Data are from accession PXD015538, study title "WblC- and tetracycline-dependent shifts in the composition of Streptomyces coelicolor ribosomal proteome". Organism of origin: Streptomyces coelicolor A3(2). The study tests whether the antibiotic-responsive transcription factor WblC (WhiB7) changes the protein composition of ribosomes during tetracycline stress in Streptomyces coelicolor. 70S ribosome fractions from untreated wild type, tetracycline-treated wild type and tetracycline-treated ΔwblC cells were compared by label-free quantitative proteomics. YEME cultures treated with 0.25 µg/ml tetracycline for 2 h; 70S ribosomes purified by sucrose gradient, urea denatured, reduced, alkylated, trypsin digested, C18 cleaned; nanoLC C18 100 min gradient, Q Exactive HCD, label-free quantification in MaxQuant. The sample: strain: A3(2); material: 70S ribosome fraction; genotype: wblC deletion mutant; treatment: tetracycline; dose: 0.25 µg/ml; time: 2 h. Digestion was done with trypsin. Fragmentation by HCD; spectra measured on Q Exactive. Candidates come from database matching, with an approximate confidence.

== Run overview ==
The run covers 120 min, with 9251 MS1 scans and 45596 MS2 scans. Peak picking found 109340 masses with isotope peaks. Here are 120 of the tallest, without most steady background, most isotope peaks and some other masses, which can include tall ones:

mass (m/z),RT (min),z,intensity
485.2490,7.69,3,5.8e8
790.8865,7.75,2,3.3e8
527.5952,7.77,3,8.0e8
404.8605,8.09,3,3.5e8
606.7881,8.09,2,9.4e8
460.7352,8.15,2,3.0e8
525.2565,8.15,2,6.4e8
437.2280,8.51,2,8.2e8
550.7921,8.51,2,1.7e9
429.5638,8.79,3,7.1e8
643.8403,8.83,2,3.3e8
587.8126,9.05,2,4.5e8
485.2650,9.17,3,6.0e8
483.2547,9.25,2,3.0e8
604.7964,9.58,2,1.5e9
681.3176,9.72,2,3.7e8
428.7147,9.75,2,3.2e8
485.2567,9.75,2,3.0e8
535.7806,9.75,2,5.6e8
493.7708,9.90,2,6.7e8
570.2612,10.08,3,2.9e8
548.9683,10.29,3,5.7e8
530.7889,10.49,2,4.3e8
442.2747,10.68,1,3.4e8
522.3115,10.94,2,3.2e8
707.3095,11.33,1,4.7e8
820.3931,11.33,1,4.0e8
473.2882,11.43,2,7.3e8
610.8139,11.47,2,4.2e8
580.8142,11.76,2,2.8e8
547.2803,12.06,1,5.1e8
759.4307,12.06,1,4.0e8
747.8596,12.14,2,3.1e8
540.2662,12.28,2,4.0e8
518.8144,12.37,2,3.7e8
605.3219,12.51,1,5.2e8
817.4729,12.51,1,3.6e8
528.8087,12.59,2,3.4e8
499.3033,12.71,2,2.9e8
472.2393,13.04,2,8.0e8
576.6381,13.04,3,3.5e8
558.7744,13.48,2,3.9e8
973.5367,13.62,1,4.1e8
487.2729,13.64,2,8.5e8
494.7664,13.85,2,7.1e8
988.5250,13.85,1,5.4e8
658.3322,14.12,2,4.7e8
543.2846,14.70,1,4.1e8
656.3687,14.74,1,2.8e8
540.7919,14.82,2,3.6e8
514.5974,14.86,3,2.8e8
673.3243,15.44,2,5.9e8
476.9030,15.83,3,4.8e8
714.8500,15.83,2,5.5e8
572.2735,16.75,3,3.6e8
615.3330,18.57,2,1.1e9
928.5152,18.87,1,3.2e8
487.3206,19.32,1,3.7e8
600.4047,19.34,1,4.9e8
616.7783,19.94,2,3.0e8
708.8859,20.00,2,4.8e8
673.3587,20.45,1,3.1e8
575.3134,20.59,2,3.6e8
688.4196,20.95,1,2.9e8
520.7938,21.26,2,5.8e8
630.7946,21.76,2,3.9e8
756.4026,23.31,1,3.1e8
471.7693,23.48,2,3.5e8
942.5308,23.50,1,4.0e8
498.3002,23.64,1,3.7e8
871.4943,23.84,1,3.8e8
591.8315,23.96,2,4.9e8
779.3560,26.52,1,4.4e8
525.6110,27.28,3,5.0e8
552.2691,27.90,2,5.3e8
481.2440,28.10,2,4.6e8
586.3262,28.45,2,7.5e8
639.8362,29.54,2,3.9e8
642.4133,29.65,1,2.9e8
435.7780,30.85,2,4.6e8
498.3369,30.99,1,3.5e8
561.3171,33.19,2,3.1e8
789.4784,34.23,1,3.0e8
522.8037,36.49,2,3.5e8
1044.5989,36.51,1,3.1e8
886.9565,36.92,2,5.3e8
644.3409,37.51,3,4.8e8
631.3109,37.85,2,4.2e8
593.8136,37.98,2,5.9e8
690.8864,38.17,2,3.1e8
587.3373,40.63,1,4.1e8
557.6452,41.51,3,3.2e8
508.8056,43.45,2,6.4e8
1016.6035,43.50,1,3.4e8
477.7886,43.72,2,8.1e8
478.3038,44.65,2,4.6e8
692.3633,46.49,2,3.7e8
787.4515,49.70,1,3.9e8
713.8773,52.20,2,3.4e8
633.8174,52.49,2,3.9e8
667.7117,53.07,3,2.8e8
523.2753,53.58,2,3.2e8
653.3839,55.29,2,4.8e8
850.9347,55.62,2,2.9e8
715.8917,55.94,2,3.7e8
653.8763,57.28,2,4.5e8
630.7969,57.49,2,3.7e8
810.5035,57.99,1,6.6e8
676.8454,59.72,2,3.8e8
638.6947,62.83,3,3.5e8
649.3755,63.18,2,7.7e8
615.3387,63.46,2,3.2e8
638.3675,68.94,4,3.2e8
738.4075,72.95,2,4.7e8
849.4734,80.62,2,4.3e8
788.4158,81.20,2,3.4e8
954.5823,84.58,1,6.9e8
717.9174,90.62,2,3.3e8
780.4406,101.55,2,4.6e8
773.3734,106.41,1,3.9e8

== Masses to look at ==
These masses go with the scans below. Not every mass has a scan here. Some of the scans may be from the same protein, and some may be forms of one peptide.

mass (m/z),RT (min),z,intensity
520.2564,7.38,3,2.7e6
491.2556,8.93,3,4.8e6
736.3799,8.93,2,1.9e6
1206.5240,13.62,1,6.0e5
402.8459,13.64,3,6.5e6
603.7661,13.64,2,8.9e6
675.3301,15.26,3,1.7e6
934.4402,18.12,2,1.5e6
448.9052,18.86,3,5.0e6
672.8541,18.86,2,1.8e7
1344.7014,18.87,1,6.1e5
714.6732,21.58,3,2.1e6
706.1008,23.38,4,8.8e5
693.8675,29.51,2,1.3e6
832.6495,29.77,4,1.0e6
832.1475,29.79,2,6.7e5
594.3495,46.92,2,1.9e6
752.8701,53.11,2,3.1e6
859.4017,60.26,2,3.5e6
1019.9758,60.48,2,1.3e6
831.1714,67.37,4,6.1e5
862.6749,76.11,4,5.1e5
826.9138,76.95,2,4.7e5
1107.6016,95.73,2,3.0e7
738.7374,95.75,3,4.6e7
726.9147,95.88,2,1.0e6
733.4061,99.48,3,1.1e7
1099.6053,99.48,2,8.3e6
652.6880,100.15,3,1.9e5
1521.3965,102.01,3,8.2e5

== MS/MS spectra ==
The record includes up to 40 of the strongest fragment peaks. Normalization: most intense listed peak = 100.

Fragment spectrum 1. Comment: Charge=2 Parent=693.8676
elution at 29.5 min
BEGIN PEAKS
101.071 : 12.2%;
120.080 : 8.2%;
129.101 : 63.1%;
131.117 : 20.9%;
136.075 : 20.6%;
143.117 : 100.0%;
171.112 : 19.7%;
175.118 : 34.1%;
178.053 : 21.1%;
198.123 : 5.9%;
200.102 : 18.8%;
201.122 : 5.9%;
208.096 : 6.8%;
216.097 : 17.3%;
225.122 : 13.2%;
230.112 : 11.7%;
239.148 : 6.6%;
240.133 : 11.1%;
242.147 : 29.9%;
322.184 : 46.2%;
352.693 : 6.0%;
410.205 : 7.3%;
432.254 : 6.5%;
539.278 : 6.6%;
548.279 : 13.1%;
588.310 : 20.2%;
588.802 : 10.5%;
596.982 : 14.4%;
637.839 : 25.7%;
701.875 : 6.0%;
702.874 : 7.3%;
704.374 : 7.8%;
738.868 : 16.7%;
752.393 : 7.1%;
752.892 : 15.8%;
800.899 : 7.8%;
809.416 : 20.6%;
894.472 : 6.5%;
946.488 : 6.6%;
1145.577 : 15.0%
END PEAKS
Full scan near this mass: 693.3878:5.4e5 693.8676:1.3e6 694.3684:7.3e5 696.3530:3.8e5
Assignment: LQAQWEDIQKK
Reliability: tentative
Annotated peaks: y1-H2O = 129.101 | b2 = 242.147 | y9 = 1145.577 | b2-NH3 = 225.122 | Imm-Q = 101.071 | y7 = 946.488

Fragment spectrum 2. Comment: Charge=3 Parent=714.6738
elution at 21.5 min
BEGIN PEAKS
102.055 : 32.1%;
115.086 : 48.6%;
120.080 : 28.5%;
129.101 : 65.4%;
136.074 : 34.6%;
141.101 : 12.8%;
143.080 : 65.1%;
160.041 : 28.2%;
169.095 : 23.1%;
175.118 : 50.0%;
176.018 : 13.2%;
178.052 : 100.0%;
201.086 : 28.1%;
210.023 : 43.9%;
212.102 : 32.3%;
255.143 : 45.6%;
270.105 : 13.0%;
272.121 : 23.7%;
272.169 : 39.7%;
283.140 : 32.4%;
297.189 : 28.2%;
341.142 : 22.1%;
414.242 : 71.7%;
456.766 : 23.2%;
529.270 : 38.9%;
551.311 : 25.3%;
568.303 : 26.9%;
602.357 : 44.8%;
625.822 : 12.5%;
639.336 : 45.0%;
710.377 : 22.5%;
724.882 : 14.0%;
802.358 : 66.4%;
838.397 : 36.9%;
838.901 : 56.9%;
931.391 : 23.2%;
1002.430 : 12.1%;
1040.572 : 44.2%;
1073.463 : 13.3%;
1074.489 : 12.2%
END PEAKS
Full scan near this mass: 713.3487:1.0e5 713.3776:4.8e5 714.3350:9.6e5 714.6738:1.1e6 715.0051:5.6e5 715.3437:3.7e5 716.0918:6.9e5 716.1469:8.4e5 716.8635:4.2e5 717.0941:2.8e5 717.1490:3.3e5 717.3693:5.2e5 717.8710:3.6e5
Assignment: AAESAAPAKAAEAAESGEDAAPR via the M+1 peak
Reliability: good
Annotated peaks: y4 = 414.242 | y8 = 802.358 | b2 = 143.080 | y1 = 175.118 | a2 = 115.086 | y2-NH3 = 255.143 | y2 = 272.169 | y5 = 529.270 | Imm-E = 102.055 | internal PAK = 297.189 | internal PAKAAE = 568.303 | b3 = 272.121 | y9 = 931.391 | b4-H2O = 341.142 | y11 = 1073.463 | y10 = 1002.430

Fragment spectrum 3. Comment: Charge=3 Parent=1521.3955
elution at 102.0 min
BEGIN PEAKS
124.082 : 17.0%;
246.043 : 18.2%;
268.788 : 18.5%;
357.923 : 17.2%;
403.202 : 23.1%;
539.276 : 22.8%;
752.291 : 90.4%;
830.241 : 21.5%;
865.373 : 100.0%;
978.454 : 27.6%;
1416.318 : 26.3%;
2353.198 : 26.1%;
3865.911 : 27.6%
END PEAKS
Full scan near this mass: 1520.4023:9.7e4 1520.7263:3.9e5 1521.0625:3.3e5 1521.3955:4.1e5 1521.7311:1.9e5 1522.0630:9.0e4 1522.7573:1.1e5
Assignment: VDSLTDEIKFFKC[Carbamidomethyl]LYEGEITQIQSHISDTSIVLSM[Oxidation]DNNR
Reliability: tentative
Annotated peaks: y7 = 865.373 | y6 = 752.291 | y3 = 403.202 | y9^2+ = 539.276

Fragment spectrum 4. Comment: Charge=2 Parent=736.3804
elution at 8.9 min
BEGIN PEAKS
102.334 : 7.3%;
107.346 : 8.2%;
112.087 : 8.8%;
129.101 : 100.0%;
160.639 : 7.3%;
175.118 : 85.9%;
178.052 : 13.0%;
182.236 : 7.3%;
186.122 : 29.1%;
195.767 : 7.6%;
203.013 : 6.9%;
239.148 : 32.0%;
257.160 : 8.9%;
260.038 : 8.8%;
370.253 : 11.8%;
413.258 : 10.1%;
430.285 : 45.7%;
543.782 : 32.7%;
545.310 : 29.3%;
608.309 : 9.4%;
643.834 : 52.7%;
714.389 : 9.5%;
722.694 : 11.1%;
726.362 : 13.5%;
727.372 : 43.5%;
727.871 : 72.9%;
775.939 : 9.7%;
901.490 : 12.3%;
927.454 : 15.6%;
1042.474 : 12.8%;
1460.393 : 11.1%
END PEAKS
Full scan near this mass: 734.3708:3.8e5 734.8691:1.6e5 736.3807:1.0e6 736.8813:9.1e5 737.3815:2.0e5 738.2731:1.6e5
Assignment: GKAEGQIAGDDVRR
Reliability: firm
Annotated peaks: y1 = 175.118 | p-NH3^2+ = 727.871 | y12^2+ = 643.834 | y3 = 430.285 | p-H2O^2+ = 727.372 | y10^2+ = 543.782 | b3-H2O = 239.148 | y4 = 545.310 | b2 = 186.122 | b10 = 927.454 | b11 = 1042.474 | y8 = 901.490 | y3-NH3 = 413.258 | y11^2+ = 608.309 | b3 = 257.160 | Imm-R-NH3 = 112.087

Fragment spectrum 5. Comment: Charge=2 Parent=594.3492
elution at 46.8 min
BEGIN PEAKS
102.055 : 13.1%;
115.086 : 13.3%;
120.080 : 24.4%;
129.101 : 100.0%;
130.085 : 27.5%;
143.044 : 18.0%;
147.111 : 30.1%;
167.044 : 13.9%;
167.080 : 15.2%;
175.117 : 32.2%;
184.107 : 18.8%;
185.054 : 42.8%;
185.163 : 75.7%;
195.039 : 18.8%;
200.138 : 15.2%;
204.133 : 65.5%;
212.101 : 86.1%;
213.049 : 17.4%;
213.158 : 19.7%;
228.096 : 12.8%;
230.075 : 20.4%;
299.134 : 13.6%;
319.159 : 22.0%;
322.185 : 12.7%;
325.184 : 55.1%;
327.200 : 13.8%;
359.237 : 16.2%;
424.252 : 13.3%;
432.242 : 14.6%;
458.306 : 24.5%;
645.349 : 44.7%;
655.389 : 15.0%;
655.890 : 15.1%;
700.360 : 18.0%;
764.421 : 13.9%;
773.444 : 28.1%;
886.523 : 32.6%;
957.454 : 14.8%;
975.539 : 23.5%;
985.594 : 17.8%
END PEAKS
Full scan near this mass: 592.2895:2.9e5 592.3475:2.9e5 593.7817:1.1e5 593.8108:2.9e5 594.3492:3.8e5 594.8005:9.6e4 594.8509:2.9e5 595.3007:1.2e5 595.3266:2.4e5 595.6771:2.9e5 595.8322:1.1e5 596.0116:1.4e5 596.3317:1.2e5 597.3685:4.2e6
Assignment: LVSGTAVLNSVK
Reliability: tentative
Annotated peaks: y1-H2O = 129.101 | a2 = 185.163 | y1 = 147.111 | y1-NH3 = 130.085 | y10 = 975.539 | b2 = 213.158

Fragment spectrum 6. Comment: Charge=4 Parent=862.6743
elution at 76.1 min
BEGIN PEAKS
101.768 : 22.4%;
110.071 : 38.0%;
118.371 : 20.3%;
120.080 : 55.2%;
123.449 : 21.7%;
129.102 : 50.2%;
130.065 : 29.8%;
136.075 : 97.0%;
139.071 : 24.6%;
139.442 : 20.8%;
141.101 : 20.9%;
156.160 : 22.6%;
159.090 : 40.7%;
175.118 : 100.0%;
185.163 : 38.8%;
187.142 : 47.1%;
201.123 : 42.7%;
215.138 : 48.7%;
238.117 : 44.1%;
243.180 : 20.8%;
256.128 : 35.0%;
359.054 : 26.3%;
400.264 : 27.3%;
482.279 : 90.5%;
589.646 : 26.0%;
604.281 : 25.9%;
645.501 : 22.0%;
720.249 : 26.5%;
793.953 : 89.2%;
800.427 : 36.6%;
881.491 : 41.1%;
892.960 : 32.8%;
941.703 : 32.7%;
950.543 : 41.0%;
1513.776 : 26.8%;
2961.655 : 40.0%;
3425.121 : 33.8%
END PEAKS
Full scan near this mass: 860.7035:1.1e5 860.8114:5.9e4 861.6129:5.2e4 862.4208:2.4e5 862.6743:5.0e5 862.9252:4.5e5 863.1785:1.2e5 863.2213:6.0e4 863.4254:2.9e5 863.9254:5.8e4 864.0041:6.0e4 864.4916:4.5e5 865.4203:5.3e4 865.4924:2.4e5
Assignment: no confident match

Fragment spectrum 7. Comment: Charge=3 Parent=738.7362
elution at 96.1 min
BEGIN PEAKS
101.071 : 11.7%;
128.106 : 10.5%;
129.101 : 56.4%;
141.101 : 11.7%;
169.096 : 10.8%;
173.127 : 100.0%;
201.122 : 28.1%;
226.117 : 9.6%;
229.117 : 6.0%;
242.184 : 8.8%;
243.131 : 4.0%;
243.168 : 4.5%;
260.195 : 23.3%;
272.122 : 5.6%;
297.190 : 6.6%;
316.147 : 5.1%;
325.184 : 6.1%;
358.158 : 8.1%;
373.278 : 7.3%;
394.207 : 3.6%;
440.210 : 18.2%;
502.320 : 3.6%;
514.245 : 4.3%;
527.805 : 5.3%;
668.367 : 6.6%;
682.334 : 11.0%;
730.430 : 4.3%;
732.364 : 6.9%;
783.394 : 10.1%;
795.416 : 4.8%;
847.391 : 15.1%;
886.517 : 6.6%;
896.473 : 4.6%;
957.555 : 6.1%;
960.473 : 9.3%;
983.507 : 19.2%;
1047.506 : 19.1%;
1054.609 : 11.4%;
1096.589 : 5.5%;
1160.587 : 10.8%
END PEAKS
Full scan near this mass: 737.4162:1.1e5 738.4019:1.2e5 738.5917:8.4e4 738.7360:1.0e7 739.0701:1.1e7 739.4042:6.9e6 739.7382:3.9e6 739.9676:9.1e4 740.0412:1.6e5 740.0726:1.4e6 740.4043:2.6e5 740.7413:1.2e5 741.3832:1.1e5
Assignment: TVDSLM[Oxidation]RLDLPAGVDIEIKL
Reliability: firm
Annotated peaks: a2 = 173.127 | b2 = 201.122 | y2 = 260.195 | b9-CH4SO = 983.507 | b9 = 1047.506 | internal PAGVD = 440.210 | internal PA-CO = 141.101 | y10 = 1054.609 | internal PA = 169.096 | b10 = 1160.587 | internal PAG = 226.117 | y2-H2O = 242.184 | internal DIE = 358.158 | y3 = 373.278 | y8 = 886.517 | internal PAGV = 325.184 | y9 = 957.555 | internal LD = 229.117 | internal GVD = 272.122 | b10-CH4SO = 1096.589 | y10^2+ = 527.805 | b3 = 316.147 | y2-NH3 = 243.168 | y6 = 730.430 | internal IE = 243.131 | y4 = 502.320

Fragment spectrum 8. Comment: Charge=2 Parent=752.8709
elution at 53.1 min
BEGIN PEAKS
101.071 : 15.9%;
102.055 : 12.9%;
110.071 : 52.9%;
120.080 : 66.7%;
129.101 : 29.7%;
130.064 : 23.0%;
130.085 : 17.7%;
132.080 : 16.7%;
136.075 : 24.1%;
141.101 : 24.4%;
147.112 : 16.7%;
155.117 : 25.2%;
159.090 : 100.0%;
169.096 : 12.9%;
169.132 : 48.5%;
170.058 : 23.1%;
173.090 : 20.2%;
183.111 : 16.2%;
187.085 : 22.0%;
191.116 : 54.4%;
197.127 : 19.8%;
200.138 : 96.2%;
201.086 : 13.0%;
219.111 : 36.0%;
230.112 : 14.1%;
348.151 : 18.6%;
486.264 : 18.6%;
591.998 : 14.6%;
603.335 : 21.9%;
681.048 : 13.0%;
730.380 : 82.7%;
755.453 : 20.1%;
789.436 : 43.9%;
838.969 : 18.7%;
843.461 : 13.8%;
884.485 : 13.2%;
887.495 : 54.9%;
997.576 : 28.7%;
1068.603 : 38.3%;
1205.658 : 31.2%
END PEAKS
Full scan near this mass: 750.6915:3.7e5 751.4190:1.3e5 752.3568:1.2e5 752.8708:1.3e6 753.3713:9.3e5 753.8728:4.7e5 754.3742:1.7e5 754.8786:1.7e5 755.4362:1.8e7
Assignment: AFEADQIPATQWK
Reliability: firm
Annotated peaks: Imm-W = 159.090 | y6 = 730.380 | Imm-F = 120.080 | a2 = 191.116 | b2 = 219.111 | y1-H2O = 129.101 | y8^2+ = 486.264 | b3 = 348.151 | y1-NH3 = 130.085 | y1 = 147.112 | Imm-Q = 101.071 | y7 = 843.461 | Imm-E = 102.055

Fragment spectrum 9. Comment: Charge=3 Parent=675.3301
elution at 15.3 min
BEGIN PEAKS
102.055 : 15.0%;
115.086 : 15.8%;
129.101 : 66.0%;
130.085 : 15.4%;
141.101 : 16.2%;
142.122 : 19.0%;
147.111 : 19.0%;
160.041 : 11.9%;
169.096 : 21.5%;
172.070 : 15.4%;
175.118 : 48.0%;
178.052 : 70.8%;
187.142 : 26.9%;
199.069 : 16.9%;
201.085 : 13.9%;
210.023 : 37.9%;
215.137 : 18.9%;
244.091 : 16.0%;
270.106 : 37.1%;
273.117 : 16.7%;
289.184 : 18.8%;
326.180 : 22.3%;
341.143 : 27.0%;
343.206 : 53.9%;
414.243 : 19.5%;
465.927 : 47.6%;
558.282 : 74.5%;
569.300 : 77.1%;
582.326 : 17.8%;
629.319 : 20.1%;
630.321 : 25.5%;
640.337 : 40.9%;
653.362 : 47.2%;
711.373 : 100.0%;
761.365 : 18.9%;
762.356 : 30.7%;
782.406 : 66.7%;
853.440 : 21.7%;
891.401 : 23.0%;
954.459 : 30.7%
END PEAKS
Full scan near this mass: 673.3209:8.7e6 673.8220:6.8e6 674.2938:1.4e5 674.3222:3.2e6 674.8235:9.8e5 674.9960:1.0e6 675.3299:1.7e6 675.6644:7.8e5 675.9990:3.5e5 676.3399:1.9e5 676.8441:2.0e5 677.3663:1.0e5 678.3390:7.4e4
Assignment: RVSAPAEAGDSEAAAAPEPAR via the M+1 peak
Reliability: firm
Annotated peaks: b7 = 711.373 | y5 = 569.300 | b8 = 782.406 | b3 = 343.206 | y1 = 175.118 | y6 = 640.337 | b10 = 954.459 | b3-NH3 = 326.180 | y9 = 853.440 | b4 = 414.243 | b6 = 582.326 | internal AGD = 244.091 | Imm-E = 102.055

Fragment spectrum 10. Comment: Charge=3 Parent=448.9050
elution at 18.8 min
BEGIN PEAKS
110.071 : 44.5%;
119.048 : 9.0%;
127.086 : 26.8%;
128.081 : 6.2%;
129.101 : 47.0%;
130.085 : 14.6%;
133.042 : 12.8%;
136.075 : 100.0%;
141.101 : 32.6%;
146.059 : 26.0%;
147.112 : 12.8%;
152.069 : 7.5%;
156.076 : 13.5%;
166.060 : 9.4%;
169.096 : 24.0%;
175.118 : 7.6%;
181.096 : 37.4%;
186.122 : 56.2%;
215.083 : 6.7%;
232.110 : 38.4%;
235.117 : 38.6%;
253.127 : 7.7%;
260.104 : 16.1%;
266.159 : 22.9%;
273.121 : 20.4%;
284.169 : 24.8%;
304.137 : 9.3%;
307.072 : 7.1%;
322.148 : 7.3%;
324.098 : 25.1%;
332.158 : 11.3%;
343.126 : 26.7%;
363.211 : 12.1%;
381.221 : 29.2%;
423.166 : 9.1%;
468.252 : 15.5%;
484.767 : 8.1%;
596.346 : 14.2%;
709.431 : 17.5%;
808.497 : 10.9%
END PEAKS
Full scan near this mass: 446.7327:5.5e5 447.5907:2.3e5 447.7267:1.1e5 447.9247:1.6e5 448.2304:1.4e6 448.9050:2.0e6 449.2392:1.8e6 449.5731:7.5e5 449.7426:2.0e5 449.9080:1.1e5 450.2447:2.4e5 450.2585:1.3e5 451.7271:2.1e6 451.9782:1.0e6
Assignment: NVYC[Carbamidomethyl]VIKSPHK
Reliability: firm
Annotated peaks: Imm-Y = 136.075 | a2 = 186.122 | y1-H2O = 129.101 | Imm-H = 110.071 | internal PH = 235.117 | internal C[Carbamidomethyl]V-CO = 232.110 | y3 = 381.221 | internal YC[Carbamidomethyl] = 324.098 | y2 = 284.169 | y2-H2O = 266.159 | y6 = 709.431 | internal C[Carbamidomethyl]V = 260.104 | y4 = 468.252 | y1-NH3 = 130.085 | y5 = 596.346 | y1 = 147.112 | Imm-C(cam) = 133.042 | y3-H2O = 363.211 | y7 = 808.497 | internal SPH-H2O = 304.137 | internal VYC[Carbamidomethyl] = 423.166 | y8^2+ = 484.767 | internal SPH = 322.148

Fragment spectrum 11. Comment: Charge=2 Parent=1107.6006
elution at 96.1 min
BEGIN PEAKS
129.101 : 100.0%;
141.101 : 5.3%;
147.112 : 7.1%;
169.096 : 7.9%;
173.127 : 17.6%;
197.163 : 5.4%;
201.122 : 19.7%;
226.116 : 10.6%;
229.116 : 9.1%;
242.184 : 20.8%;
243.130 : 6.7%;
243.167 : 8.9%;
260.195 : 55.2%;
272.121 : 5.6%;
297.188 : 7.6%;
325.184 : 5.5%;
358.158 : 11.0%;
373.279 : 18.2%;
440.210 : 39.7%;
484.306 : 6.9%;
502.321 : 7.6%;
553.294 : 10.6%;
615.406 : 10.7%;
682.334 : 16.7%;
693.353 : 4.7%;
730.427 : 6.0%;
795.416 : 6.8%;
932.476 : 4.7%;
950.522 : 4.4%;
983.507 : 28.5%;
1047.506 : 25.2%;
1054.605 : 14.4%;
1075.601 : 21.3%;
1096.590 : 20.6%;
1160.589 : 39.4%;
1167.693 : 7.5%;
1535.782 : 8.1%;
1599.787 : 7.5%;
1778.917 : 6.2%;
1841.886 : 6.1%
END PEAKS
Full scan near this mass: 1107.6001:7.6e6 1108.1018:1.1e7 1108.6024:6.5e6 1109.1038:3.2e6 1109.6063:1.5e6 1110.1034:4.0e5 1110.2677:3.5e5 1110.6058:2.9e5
Same neutral mass as scan 7, in a different charge state and at about the same time. The peaks in common include that scan's b2, b9, b10, y2, y3, y4, y6 and y10.
Assignment: TVDSLM[Oxidation]RLDLPAGVDIEIKL
Reliability: firm
Annotated peaks: y2 = 260.195 | internal PAGVD = 440.210 | b10 = 1160.589 | b9-CH4SO = 983.507 | b9 = 1047.506 | p-CH4SO^2+ = 1075.601 | y2-H2O = 242.184 | b10-CH4SO = 1096.590 | b2 = 201.122 | y3 = 373.279 | a2 = 173.127 | y10 = 1054.605 | internal DIE = 358.158 | y5 = 615.406 | internal PAGVDI = 553.294 | internal PAG = 226.116 | internal LD = 229.116 | y2-NH3 = 243.167 | internal PA = 169.096 | y4 = 502.321 | b15 = 1599.787 | y11 = 1167.693 | y4-H2O = 484.306 | internal IE = 243.130 | y6 = 730.427 | internal GVD = 272.121 | internal PAGV = 325.184 | internal PA-CO = 141.101 | b13^2+ = 693.353 | b8 = 932.476

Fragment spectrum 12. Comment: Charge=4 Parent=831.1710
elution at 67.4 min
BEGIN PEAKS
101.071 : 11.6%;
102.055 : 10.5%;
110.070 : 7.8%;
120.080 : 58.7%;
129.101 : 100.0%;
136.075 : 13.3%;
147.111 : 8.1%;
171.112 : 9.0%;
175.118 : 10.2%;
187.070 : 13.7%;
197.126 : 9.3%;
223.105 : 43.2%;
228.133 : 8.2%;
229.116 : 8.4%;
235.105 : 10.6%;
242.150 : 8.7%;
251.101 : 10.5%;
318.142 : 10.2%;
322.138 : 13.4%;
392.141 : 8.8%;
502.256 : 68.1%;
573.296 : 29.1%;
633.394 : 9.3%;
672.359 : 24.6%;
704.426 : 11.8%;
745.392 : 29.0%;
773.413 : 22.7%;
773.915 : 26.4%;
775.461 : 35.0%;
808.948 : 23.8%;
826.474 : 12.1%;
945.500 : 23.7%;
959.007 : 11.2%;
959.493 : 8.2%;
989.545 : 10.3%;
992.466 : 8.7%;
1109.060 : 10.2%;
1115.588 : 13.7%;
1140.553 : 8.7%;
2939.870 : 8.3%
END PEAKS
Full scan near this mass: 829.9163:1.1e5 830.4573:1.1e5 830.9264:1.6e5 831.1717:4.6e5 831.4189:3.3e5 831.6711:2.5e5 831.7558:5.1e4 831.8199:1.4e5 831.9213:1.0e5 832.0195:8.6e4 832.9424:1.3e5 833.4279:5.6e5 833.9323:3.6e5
Assignment: TSGGGKDFELVGEQVEAAPYGIAVAKDNTQLR via the M+1 peak
Reliability: tentative
Annotated peaks: Imm-F = 120.080 | y14^2+ isotope = 773.915 | y15^2+ = 808.948 | y8 = 945.500 | y14^2+ = 773.413 | y21^2+ = 1115.588 | Imm-Y = 136.075 | Imm-Q = 101.071 | Imm-E = 102.055 | internal PYG = 318.142 | y1 = 175.118 | internal DFE = 392.141 | b10 = 992.466 | internal GIA = 242.150

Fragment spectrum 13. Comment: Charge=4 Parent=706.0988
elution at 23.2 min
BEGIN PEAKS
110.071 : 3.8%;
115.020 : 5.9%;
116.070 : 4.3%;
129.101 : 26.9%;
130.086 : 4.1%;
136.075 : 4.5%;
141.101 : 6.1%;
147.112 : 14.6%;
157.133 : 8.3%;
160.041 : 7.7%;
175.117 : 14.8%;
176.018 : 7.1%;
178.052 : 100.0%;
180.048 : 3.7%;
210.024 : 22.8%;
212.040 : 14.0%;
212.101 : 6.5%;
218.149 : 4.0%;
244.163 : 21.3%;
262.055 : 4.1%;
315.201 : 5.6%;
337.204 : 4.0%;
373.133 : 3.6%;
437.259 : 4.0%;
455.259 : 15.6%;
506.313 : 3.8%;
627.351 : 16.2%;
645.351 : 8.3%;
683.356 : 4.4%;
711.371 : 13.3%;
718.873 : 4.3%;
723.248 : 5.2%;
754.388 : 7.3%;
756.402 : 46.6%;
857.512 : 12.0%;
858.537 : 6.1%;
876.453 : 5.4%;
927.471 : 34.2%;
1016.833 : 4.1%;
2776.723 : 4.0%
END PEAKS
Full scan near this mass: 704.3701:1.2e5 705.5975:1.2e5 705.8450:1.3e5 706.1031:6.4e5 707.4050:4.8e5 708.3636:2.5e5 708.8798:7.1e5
Assignment: RVSAPAEAGDSEAAAAPEPARAAESAAPAK via the M+2 peak
Reliability: tentative
Annotated peaks: y1-H2O = 129.101 | y1 = 147.112 | b7 = 711.371 | y16^2+ = 754.388 | y3 = 315.201 | y14^2+ = 683.356 | y15^2+ = 718.873 | y1-NH3 = 130.086 | y2 = 218.149

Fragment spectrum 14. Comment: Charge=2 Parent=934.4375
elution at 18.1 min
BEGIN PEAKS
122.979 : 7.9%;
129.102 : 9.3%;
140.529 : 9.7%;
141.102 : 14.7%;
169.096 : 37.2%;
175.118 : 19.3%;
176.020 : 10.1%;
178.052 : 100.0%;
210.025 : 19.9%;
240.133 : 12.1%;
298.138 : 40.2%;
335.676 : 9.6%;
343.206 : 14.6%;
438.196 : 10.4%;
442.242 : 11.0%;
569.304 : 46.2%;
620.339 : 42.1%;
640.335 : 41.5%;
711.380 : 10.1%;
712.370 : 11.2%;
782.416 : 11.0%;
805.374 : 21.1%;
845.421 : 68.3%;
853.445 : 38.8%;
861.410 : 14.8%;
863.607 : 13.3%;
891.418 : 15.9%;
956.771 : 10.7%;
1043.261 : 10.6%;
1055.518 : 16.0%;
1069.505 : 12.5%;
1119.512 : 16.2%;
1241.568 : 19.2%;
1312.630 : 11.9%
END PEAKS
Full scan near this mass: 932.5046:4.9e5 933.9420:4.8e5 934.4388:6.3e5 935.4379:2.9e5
Assignment: VSAPAEAGDSEAAAAPEPAR via the M+1 peak
Reliability: firm
Annotated peaks: y5 = 569.304 | y6 = 640.335 | internal PAE = 298.138 | y9 = 853.445 | b2-H2O = 169.096 | y17^2+ = 805.374 | y1 = 175.118 | y13 = 1241.568 | y3 = 343.206 | b3-H2O = 240.133 | y14 = 1312.630 | y8 = 782.416 | y7 = 711.380

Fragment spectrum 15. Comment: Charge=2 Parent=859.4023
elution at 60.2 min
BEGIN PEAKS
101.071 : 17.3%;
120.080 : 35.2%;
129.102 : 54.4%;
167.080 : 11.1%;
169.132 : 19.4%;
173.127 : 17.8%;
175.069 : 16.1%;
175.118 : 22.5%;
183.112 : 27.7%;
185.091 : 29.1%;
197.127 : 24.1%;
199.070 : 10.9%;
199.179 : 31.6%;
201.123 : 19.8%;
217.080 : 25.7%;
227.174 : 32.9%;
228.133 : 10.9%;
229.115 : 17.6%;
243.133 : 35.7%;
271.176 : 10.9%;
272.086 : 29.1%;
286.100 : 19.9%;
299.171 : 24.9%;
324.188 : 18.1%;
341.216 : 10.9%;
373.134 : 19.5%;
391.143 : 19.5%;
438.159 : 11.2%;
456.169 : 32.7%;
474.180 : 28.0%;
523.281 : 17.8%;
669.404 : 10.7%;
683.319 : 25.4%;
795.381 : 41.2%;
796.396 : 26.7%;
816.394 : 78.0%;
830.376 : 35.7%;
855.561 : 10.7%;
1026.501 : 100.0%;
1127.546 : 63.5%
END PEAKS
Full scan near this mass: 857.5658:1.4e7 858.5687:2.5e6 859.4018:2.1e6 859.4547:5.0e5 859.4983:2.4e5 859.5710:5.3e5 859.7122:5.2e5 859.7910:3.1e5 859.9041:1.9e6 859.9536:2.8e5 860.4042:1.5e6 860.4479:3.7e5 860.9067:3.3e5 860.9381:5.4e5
Assignment: SSDTTVTPVFC[Carbamidomethyl]GTAFK
Reliability: good
Annotated peaks: y9 = 1026.501 | y10 = 1127.546 | y1-H2O = 129.102 | y7 = 830.376 | Imm-F = 120.080 | b3-H2O = 272.086 | b5-H2O = 474.180 | y6 = 683.319 | b4-H2O = 373.134 | b4 = 391.143 | y5 = 523.281 | b2 = 175.069

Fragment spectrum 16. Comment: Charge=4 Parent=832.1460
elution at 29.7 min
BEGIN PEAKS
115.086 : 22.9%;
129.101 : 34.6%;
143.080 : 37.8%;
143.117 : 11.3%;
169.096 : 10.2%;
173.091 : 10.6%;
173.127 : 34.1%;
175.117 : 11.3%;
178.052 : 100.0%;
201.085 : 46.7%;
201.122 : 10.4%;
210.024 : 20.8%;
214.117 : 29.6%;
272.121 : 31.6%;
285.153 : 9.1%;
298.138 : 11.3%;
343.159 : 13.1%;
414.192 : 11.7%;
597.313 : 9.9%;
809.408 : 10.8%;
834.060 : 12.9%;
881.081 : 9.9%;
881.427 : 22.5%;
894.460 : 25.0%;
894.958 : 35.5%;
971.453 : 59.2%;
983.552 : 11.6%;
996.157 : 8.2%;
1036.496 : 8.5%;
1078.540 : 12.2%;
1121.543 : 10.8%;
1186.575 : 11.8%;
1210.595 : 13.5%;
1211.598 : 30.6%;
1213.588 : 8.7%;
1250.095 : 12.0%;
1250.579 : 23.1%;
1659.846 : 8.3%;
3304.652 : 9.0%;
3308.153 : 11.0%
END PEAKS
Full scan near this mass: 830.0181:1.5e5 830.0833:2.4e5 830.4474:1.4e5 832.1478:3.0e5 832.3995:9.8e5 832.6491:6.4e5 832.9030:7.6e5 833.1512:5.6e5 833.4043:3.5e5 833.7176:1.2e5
Assignment: AAAEAAAEAAGAETAKPAEESVGAAPEEQSAASRR
Reliability: good
Annotated peaks: y19^2+ = 971.453 | b2 = 143.080 | internal AAE = 272.121 | b3 = 214.117 | a2 = 115.086 | b4 = 343.159 | y25^2+ = 1250.095 | b5 = 414.192 | internal PAE = 298.138 | y1 = 175.117 | y22^2+ = 1121.543 | y27^3+ = 881.081

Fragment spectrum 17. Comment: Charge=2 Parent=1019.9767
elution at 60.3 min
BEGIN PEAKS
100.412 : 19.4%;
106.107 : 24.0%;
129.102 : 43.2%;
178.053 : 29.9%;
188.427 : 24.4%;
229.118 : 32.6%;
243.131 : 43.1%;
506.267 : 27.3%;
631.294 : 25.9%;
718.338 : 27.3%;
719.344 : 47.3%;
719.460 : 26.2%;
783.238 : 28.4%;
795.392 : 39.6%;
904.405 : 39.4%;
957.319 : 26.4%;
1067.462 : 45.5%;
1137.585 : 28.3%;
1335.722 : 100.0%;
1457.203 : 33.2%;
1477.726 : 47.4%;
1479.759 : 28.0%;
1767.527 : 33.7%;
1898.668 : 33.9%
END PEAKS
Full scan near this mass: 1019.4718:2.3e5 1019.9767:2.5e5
Assignment: SGGSSNAPSLLYGEPDMTVR via the M+1 peak
Reliability: tentative
Annotated peaks: y13 = 1477.726 | y9 = 1067.462 | y8 = 904.405 | y4 = 506.267

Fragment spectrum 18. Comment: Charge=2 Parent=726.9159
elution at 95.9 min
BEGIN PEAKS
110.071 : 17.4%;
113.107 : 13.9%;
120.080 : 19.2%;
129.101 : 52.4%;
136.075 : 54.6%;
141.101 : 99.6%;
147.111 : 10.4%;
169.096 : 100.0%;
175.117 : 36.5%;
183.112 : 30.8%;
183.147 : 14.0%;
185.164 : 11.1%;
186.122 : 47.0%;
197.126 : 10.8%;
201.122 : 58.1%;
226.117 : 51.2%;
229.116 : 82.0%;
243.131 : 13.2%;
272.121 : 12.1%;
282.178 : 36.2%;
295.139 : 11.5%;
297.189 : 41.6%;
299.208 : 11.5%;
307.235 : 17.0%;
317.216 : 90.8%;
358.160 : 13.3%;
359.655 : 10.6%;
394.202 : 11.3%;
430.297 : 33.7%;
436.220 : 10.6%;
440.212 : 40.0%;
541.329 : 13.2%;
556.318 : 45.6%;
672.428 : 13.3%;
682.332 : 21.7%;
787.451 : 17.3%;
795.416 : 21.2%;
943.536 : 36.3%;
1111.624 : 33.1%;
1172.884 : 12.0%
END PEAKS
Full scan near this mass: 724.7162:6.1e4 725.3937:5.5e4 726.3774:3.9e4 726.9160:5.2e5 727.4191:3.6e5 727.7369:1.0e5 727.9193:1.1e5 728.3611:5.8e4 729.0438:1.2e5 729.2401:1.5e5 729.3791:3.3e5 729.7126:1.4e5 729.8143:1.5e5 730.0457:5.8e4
Assignment: LDLPAGVDIEIK[Carbamidomethyl]L
Reliability: fair
Annotated peaks: y2 = 317.216 | b2 = 229.116 | a2 = 201.122 | internal PAG = 226.117 | y10^2+ = 556.318 | internal PAGVD = 440.212 | y8 = 943.536 | internal LPA = 282.178 | y3 = 430.297 | y10 = 1111.624 | y6 = 787.451 | y5 = 672.428 | internal DIE = 358.160 | y4-H2O = 541.329 | internal GVD = 272.121 | y2-H2O = 299.208

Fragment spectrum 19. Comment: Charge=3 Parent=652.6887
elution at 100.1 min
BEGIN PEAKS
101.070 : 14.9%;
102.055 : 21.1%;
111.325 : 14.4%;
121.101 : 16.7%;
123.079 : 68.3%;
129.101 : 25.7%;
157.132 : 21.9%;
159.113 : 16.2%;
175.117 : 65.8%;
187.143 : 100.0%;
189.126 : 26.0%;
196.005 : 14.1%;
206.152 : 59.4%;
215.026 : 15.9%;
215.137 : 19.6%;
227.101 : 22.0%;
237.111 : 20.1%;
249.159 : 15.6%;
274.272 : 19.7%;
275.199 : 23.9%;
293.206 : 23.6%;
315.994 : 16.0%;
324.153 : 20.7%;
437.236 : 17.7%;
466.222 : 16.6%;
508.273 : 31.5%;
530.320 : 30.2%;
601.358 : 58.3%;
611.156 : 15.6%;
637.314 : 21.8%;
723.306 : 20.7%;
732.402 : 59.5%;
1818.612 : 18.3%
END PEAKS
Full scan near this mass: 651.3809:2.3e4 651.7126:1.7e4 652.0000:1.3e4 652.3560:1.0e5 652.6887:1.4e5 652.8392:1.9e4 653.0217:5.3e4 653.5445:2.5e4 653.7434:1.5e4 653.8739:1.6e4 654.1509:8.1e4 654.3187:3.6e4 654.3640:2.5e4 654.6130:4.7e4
Assignment: TLPPEIAESVSVMALIER via the M+1 peak
Reliability: good
Annotated peaks: a2 = 187.143 | y1 = 175.117 | y6 = 732.402 | y5 = 601.358 | internal PPEIA = 508.273 | y4 = 530.320 | internal PPEIAE = 637.314 | Imm-E = 102.055 | internal PPE = 324.153 | b2 = 215.137 | internal LPPE = 437.236

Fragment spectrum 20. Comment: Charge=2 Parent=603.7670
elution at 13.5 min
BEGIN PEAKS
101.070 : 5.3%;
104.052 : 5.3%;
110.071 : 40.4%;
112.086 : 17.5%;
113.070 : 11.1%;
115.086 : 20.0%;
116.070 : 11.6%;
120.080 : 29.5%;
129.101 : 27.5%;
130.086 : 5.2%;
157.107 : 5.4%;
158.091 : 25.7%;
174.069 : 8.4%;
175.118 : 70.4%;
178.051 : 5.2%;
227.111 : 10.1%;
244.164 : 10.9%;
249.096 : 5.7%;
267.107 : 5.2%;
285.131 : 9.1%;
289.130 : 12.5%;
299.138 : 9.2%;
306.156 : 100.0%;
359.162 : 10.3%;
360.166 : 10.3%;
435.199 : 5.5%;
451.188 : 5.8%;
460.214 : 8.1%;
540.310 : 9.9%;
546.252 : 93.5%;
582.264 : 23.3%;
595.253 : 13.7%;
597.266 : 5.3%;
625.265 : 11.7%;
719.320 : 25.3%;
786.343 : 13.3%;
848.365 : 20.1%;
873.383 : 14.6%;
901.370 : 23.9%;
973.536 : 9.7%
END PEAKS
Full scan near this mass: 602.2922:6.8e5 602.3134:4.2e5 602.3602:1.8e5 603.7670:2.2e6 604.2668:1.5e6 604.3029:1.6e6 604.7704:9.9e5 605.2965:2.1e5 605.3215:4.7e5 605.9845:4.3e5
Assignment: DSREHFEMR
Reliability: firm
Annotated peaks: y2 = 306.156 | y8^2+ = 546.252 | y1 = 175.118 | Imm-H = 110.071 | Imm-F = 120.080 | y1-NH3 = 158.091 | y5 = 719.320 | b7 = 901.370 | y4 = 582.264 | y6 = 848.365 | Imm-R-NH3 = 112.086 | a7 = 873.383 | p-NH3^2+ = 595.253 | y2-NH3 = 289.130 | b5 = 625.265 | y5^2+ = 360.166 | b3 = 359.162 | internal HF = 285.131 | b7^2+ = 451.188 | internal EH-H2O = 249.096 | y3 = 435.199 | y1-H2O = 157.107 | Imm-M = 104.052 | a5 = 597.266 | internal EH = 267.107

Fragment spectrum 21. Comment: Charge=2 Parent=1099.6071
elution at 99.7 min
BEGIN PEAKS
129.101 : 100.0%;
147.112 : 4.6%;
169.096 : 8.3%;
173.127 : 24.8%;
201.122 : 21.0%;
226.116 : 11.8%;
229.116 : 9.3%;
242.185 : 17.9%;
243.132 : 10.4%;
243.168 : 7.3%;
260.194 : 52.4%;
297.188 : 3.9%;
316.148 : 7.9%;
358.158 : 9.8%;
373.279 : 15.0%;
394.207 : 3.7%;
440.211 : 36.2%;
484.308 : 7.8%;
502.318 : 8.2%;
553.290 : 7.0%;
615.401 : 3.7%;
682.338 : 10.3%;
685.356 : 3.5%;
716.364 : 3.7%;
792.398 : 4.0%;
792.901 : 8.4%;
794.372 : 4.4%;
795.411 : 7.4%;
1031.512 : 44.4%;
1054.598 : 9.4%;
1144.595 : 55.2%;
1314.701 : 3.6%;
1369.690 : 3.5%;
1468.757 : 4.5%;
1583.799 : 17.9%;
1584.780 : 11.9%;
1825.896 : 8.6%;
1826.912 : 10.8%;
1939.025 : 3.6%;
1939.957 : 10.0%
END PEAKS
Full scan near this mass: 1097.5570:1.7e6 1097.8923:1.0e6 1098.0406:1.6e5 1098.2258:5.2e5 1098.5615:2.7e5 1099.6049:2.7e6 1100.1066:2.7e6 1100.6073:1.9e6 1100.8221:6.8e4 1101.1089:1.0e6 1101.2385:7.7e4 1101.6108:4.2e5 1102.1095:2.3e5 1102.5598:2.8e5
Relative to scan 11, the neutral mass is about 15.99 Da lighter. Shared peaks include scan 11's b2, y2, y3, y4, y5 and y10. Moved by the same mass, divided by the ion's charge: scan 11's b9 to 1031.512, b10 to 1144.595, b13^2+ to 685.356, b15 to 1583.799.
Assignment: TVDSLMRLDLPAGVDIEIKL
Reliability: firm
Annotated peaks: b10 = 1144.595 | y2 = 260.194 | b9 = 1031.512 | internal PAGVD = 440.211 | a2 = 173.127 | b2 = 201.122 | y2-H2O = 242.185 | b15 = 1583.799 | y3 = 373.279 | internal PAG = 226.116 | internal IE = 243.132 | internal DIE = 358.158 | y10 = 1054.598 | internal LD = 229.116 | internal PA = 169.096 | y4 = 502.318 | b3 = 316.148 | y4-H2O = 484.308 | y2-NH3 = 243.168 | internal PAGVDI = 553.290 | b14 = 1468.757 | b15^2+ = 792.398 | y5 = 615.401 | b18 = 1939.025 | b13^2+ = 685.356 | b13 = 1369.690

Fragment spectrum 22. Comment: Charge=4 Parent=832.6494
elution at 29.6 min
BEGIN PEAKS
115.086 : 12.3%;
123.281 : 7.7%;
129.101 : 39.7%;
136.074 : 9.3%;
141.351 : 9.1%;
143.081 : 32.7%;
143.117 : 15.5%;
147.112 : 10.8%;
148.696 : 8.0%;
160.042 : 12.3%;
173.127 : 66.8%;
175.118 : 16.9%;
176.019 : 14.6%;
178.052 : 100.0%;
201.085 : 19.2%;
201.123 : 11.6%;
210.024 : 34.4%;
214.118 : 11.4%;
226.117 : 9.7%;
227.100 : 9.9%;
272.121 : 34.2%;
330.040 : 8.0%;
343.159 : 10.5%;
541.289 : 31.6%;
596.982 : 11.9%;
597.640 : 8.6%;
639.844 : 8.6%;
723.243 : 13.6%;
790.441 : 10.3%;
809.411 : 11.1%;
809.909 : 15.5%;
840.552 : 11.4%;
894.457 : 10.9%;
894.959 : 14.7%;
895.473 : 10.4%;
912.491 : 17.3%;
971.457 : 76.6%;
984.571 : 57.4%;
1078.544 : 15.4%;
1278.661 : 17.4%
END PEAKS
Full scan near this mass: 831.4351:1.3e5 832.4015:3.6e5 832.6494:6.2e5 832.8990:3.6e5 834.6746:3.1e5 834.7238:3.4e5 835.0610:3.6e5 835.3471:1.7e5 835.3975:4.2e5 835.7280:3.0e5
Assignment: AAAEAAAEAAGAETAKPAEESVGAAPEEQSAASRR via the M+2 peak
Reliability: tentative
Annotated peaks: y19^2+ = 971.457 | b2 = 143.081 | y1 = 175.118 | a2 = 115.086 | b3 = 214.118 | b4 = 343.159

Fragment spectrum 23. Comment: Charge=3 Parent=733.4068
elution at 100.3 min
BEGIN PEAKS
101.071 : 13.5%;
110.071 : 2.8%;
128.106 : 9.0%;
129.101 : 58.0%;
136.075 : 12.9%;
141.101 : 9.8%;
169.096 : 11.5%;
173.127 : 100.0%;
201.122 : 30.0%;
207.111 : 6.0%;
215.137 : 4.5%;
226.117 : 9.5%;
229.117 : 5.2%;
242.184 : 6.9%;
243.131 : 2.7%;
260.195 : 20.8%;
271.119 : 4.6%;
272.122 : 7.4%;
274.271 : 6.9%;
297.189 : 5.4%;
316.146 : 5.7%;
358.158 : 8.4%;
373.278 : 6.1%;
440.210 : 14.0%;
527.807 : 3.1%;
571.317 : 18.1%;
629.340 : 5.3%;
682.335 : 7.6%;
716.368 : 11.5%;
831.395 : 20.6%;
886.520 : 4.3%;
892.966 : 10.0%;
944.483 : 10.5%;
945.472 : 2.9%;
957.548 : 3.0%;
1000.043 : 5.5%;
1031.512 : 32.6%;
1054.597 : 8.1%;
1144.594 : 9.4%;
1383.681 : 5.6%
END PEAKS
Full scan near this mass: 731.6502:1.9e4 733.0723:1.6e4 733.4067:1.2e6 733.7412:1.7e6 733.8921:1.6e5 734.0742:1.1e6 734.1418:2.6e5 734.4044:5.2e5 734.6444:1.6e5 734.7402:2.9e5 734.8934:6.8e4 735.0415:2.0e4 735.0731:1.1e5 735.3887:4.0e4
Same neutral mass as scan 21, at another charge. The peaks in common include scan 21's b2, b3, b9, b10, y2, y3 and y10.
Assignment: TVDSLMRLDLPAGVDIEIKL
Reliability: good
Annotated peaks: a2 = 173.127 | b9 = 1031.512 | b2 = 201.122 | y2 = 260.195 | internal PAGVD = 440.210 | internal PA = 169.096 | internal PA-CO = 141.101 | internal PAG = 226.117 | b10 = 1144.594 | internal DIE = 358.158 | y10 = 1054.597 | internal GVD = 272.122 | y2-H2O = 242.184 | y3 = 373.278 | b3 = 316.146 | internal LD = 229.117 | internal IE-CO = 215.137 | y8 = 886.520 | y10^2+ = 527.807 | y9 = 957.548 | internal IE = 243.131

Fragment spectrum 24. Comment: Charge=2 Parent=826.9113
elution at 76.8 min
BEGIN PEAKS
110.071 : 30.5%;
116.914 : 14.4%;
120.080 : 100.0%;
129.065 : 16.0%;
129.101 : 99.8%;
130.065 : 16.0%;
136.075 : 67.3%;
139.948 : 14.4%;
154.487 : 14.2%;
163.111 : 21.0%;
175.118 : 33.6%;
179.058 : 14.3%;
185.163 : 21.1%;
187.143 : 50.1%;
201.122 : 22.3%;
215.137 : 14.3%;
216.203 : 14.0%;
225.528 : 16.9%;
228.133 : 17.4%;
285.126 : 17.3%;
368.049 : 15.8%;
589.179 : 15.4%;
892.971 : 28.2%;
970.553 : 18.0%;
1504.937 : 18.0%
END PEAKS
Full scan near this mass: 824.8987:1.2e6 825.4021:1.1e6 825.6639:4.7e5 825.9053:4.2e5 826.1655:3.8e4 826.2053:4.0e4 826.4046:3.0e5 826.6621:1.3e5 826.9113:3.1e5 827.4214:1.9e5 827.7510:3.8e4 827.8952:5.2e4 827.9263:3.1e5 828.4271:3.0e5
Assignment: no confident match

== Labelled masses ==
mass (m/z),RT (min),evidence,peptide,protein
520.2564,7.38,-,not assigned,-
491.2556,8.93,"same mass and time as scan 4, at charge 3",GKAEGQIAGDDVRR,hrdB
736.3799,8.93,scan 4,GKAEGQIAGDDVRR,hrdB
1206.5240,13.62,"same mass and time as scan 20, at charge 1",DSREHFEMR,rpsJ
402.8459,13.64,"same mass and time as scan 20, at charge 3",DSREHFEMR,rpsJ
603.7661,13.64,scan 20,DSREHFEMR,rpsJ
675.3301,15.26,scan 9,RVSAPAEAGDSEAAAAPEPAR via the M+1 peak,Ribonuclease E (Q9L1H8)
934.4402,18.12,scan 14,VSAPAEAGDSEAAAAPEPAR via the M+1 peak,Ribonuclease E (Q9L1H8)
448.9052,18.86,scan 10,NVYC[Carbamidomethyl]VIKSPHK,rpsJ
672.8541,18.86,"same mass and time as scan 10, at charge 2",NVYC[Carbamidomethyl]VIKSPHK,rpsJ
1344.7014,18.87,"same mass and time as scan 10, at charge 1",NVYC[Carbamidomethyl]VIKSPHK,rpsJ
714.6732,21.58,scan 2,AAESAAPAKAAEAAESGEDAAPR via the M+1 peak,Ribonuclease E (Q9L1H8)
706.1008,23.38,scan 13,RVSAPAEAGDSEAAAAPEPARAAESAAPAK via the M+2 peak (uncertain),"Ribonuclease E (Q9L1H8), if the peptide is right"
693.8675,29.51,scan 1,LQAQWEDIQKK (uncertain),"Ribonuclease E (Q9L1H8), if the peptide is right"
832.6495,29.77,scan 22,AAAEAAAEAAGAETAKPAEESVGAAPEEQSAASRR via the M+2 peak (uncertain),"Ribonuclease E (Q9L1H8), if the peptide is right"
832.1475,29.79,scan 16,AAAEAAAEAAGAETAKPAEESVGAAPEEQSAASRR,Ribonuclease E (Q9L1H8)
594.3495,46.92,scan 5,LVSGTAVLNSVK (uncertain),"fusA, if the peptide is right"
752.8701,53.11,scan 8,AFEADQIPATQWK,hrdB
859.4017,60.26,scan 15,SSDTTVTPVFC[Carbamidomethyl]GTAFK,fusA
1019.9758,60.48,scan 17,SGGSSNAPSLLYGEPDMTVR via the M+1 peak (uncertain),"Ribonuclease E (Q9L1H8), if the peptide is right"
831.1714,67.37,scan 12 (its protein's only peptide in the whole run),TSGGGKDFELVGEQVEAAPYGIAVAKDNTQLR via the M+1 peak (uncertain),"atrA, if the peptide is right (rests on one peptide)"
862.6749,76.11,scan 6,not assigned,-
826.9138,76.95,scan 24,not assigned,-
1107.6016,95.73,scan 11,TVDSLM[Oxidation]RLDLPAGVDIEIKL,rpsJ
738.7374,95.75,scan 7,TVDSLM[Oxidation]RLDLPAGVDIEIKL,rpsJ
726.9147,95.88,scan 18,LDLPAGVDIEIK[Carbamidomethyl]L (uncertain),"rpsJ, if the peptide is right"
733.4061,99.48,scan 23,TVDSLMRLDLPAGVDIEIKL,rpsJ
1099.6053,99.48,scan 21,TVDSLMRLDLPAGVDIEIKL,rpsJ
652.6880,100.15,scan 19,TLPPEIAESVSVMALIER via the M+1 peak,hrdB
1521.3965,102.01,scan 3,VDSLTDEIKFFKC[Carbamidomethyl]LYEGEITQIQSHISDTSIVLSM[Oxidation]DNNR (uncertain),-

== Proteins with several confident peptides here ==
- Scans 2, 9, 14 and 16: 4 peptides of Ribonuclease E (SCO2599, Q9L1H8). These scans cover residues 209-252 and 310-344 of its 1340 residues. Scans 1, 13, 17 and 22 may belong here too.
- Scans 4, 8 and 19: 3 peptides of RNA polymerase principal sigma factor HrdB (hrdB, P18183). These scans cover residues 8-52 of its 511 residues.
- Scans 7, 10, 11, 20, 21 and 23: 3 peptides of Small ribosomal subunit protein uS10 (rpsJ, P66337). These scans cover residues 47-57, 60-68 and 83-102 of its 102 residues. Scan 18 may belong here too.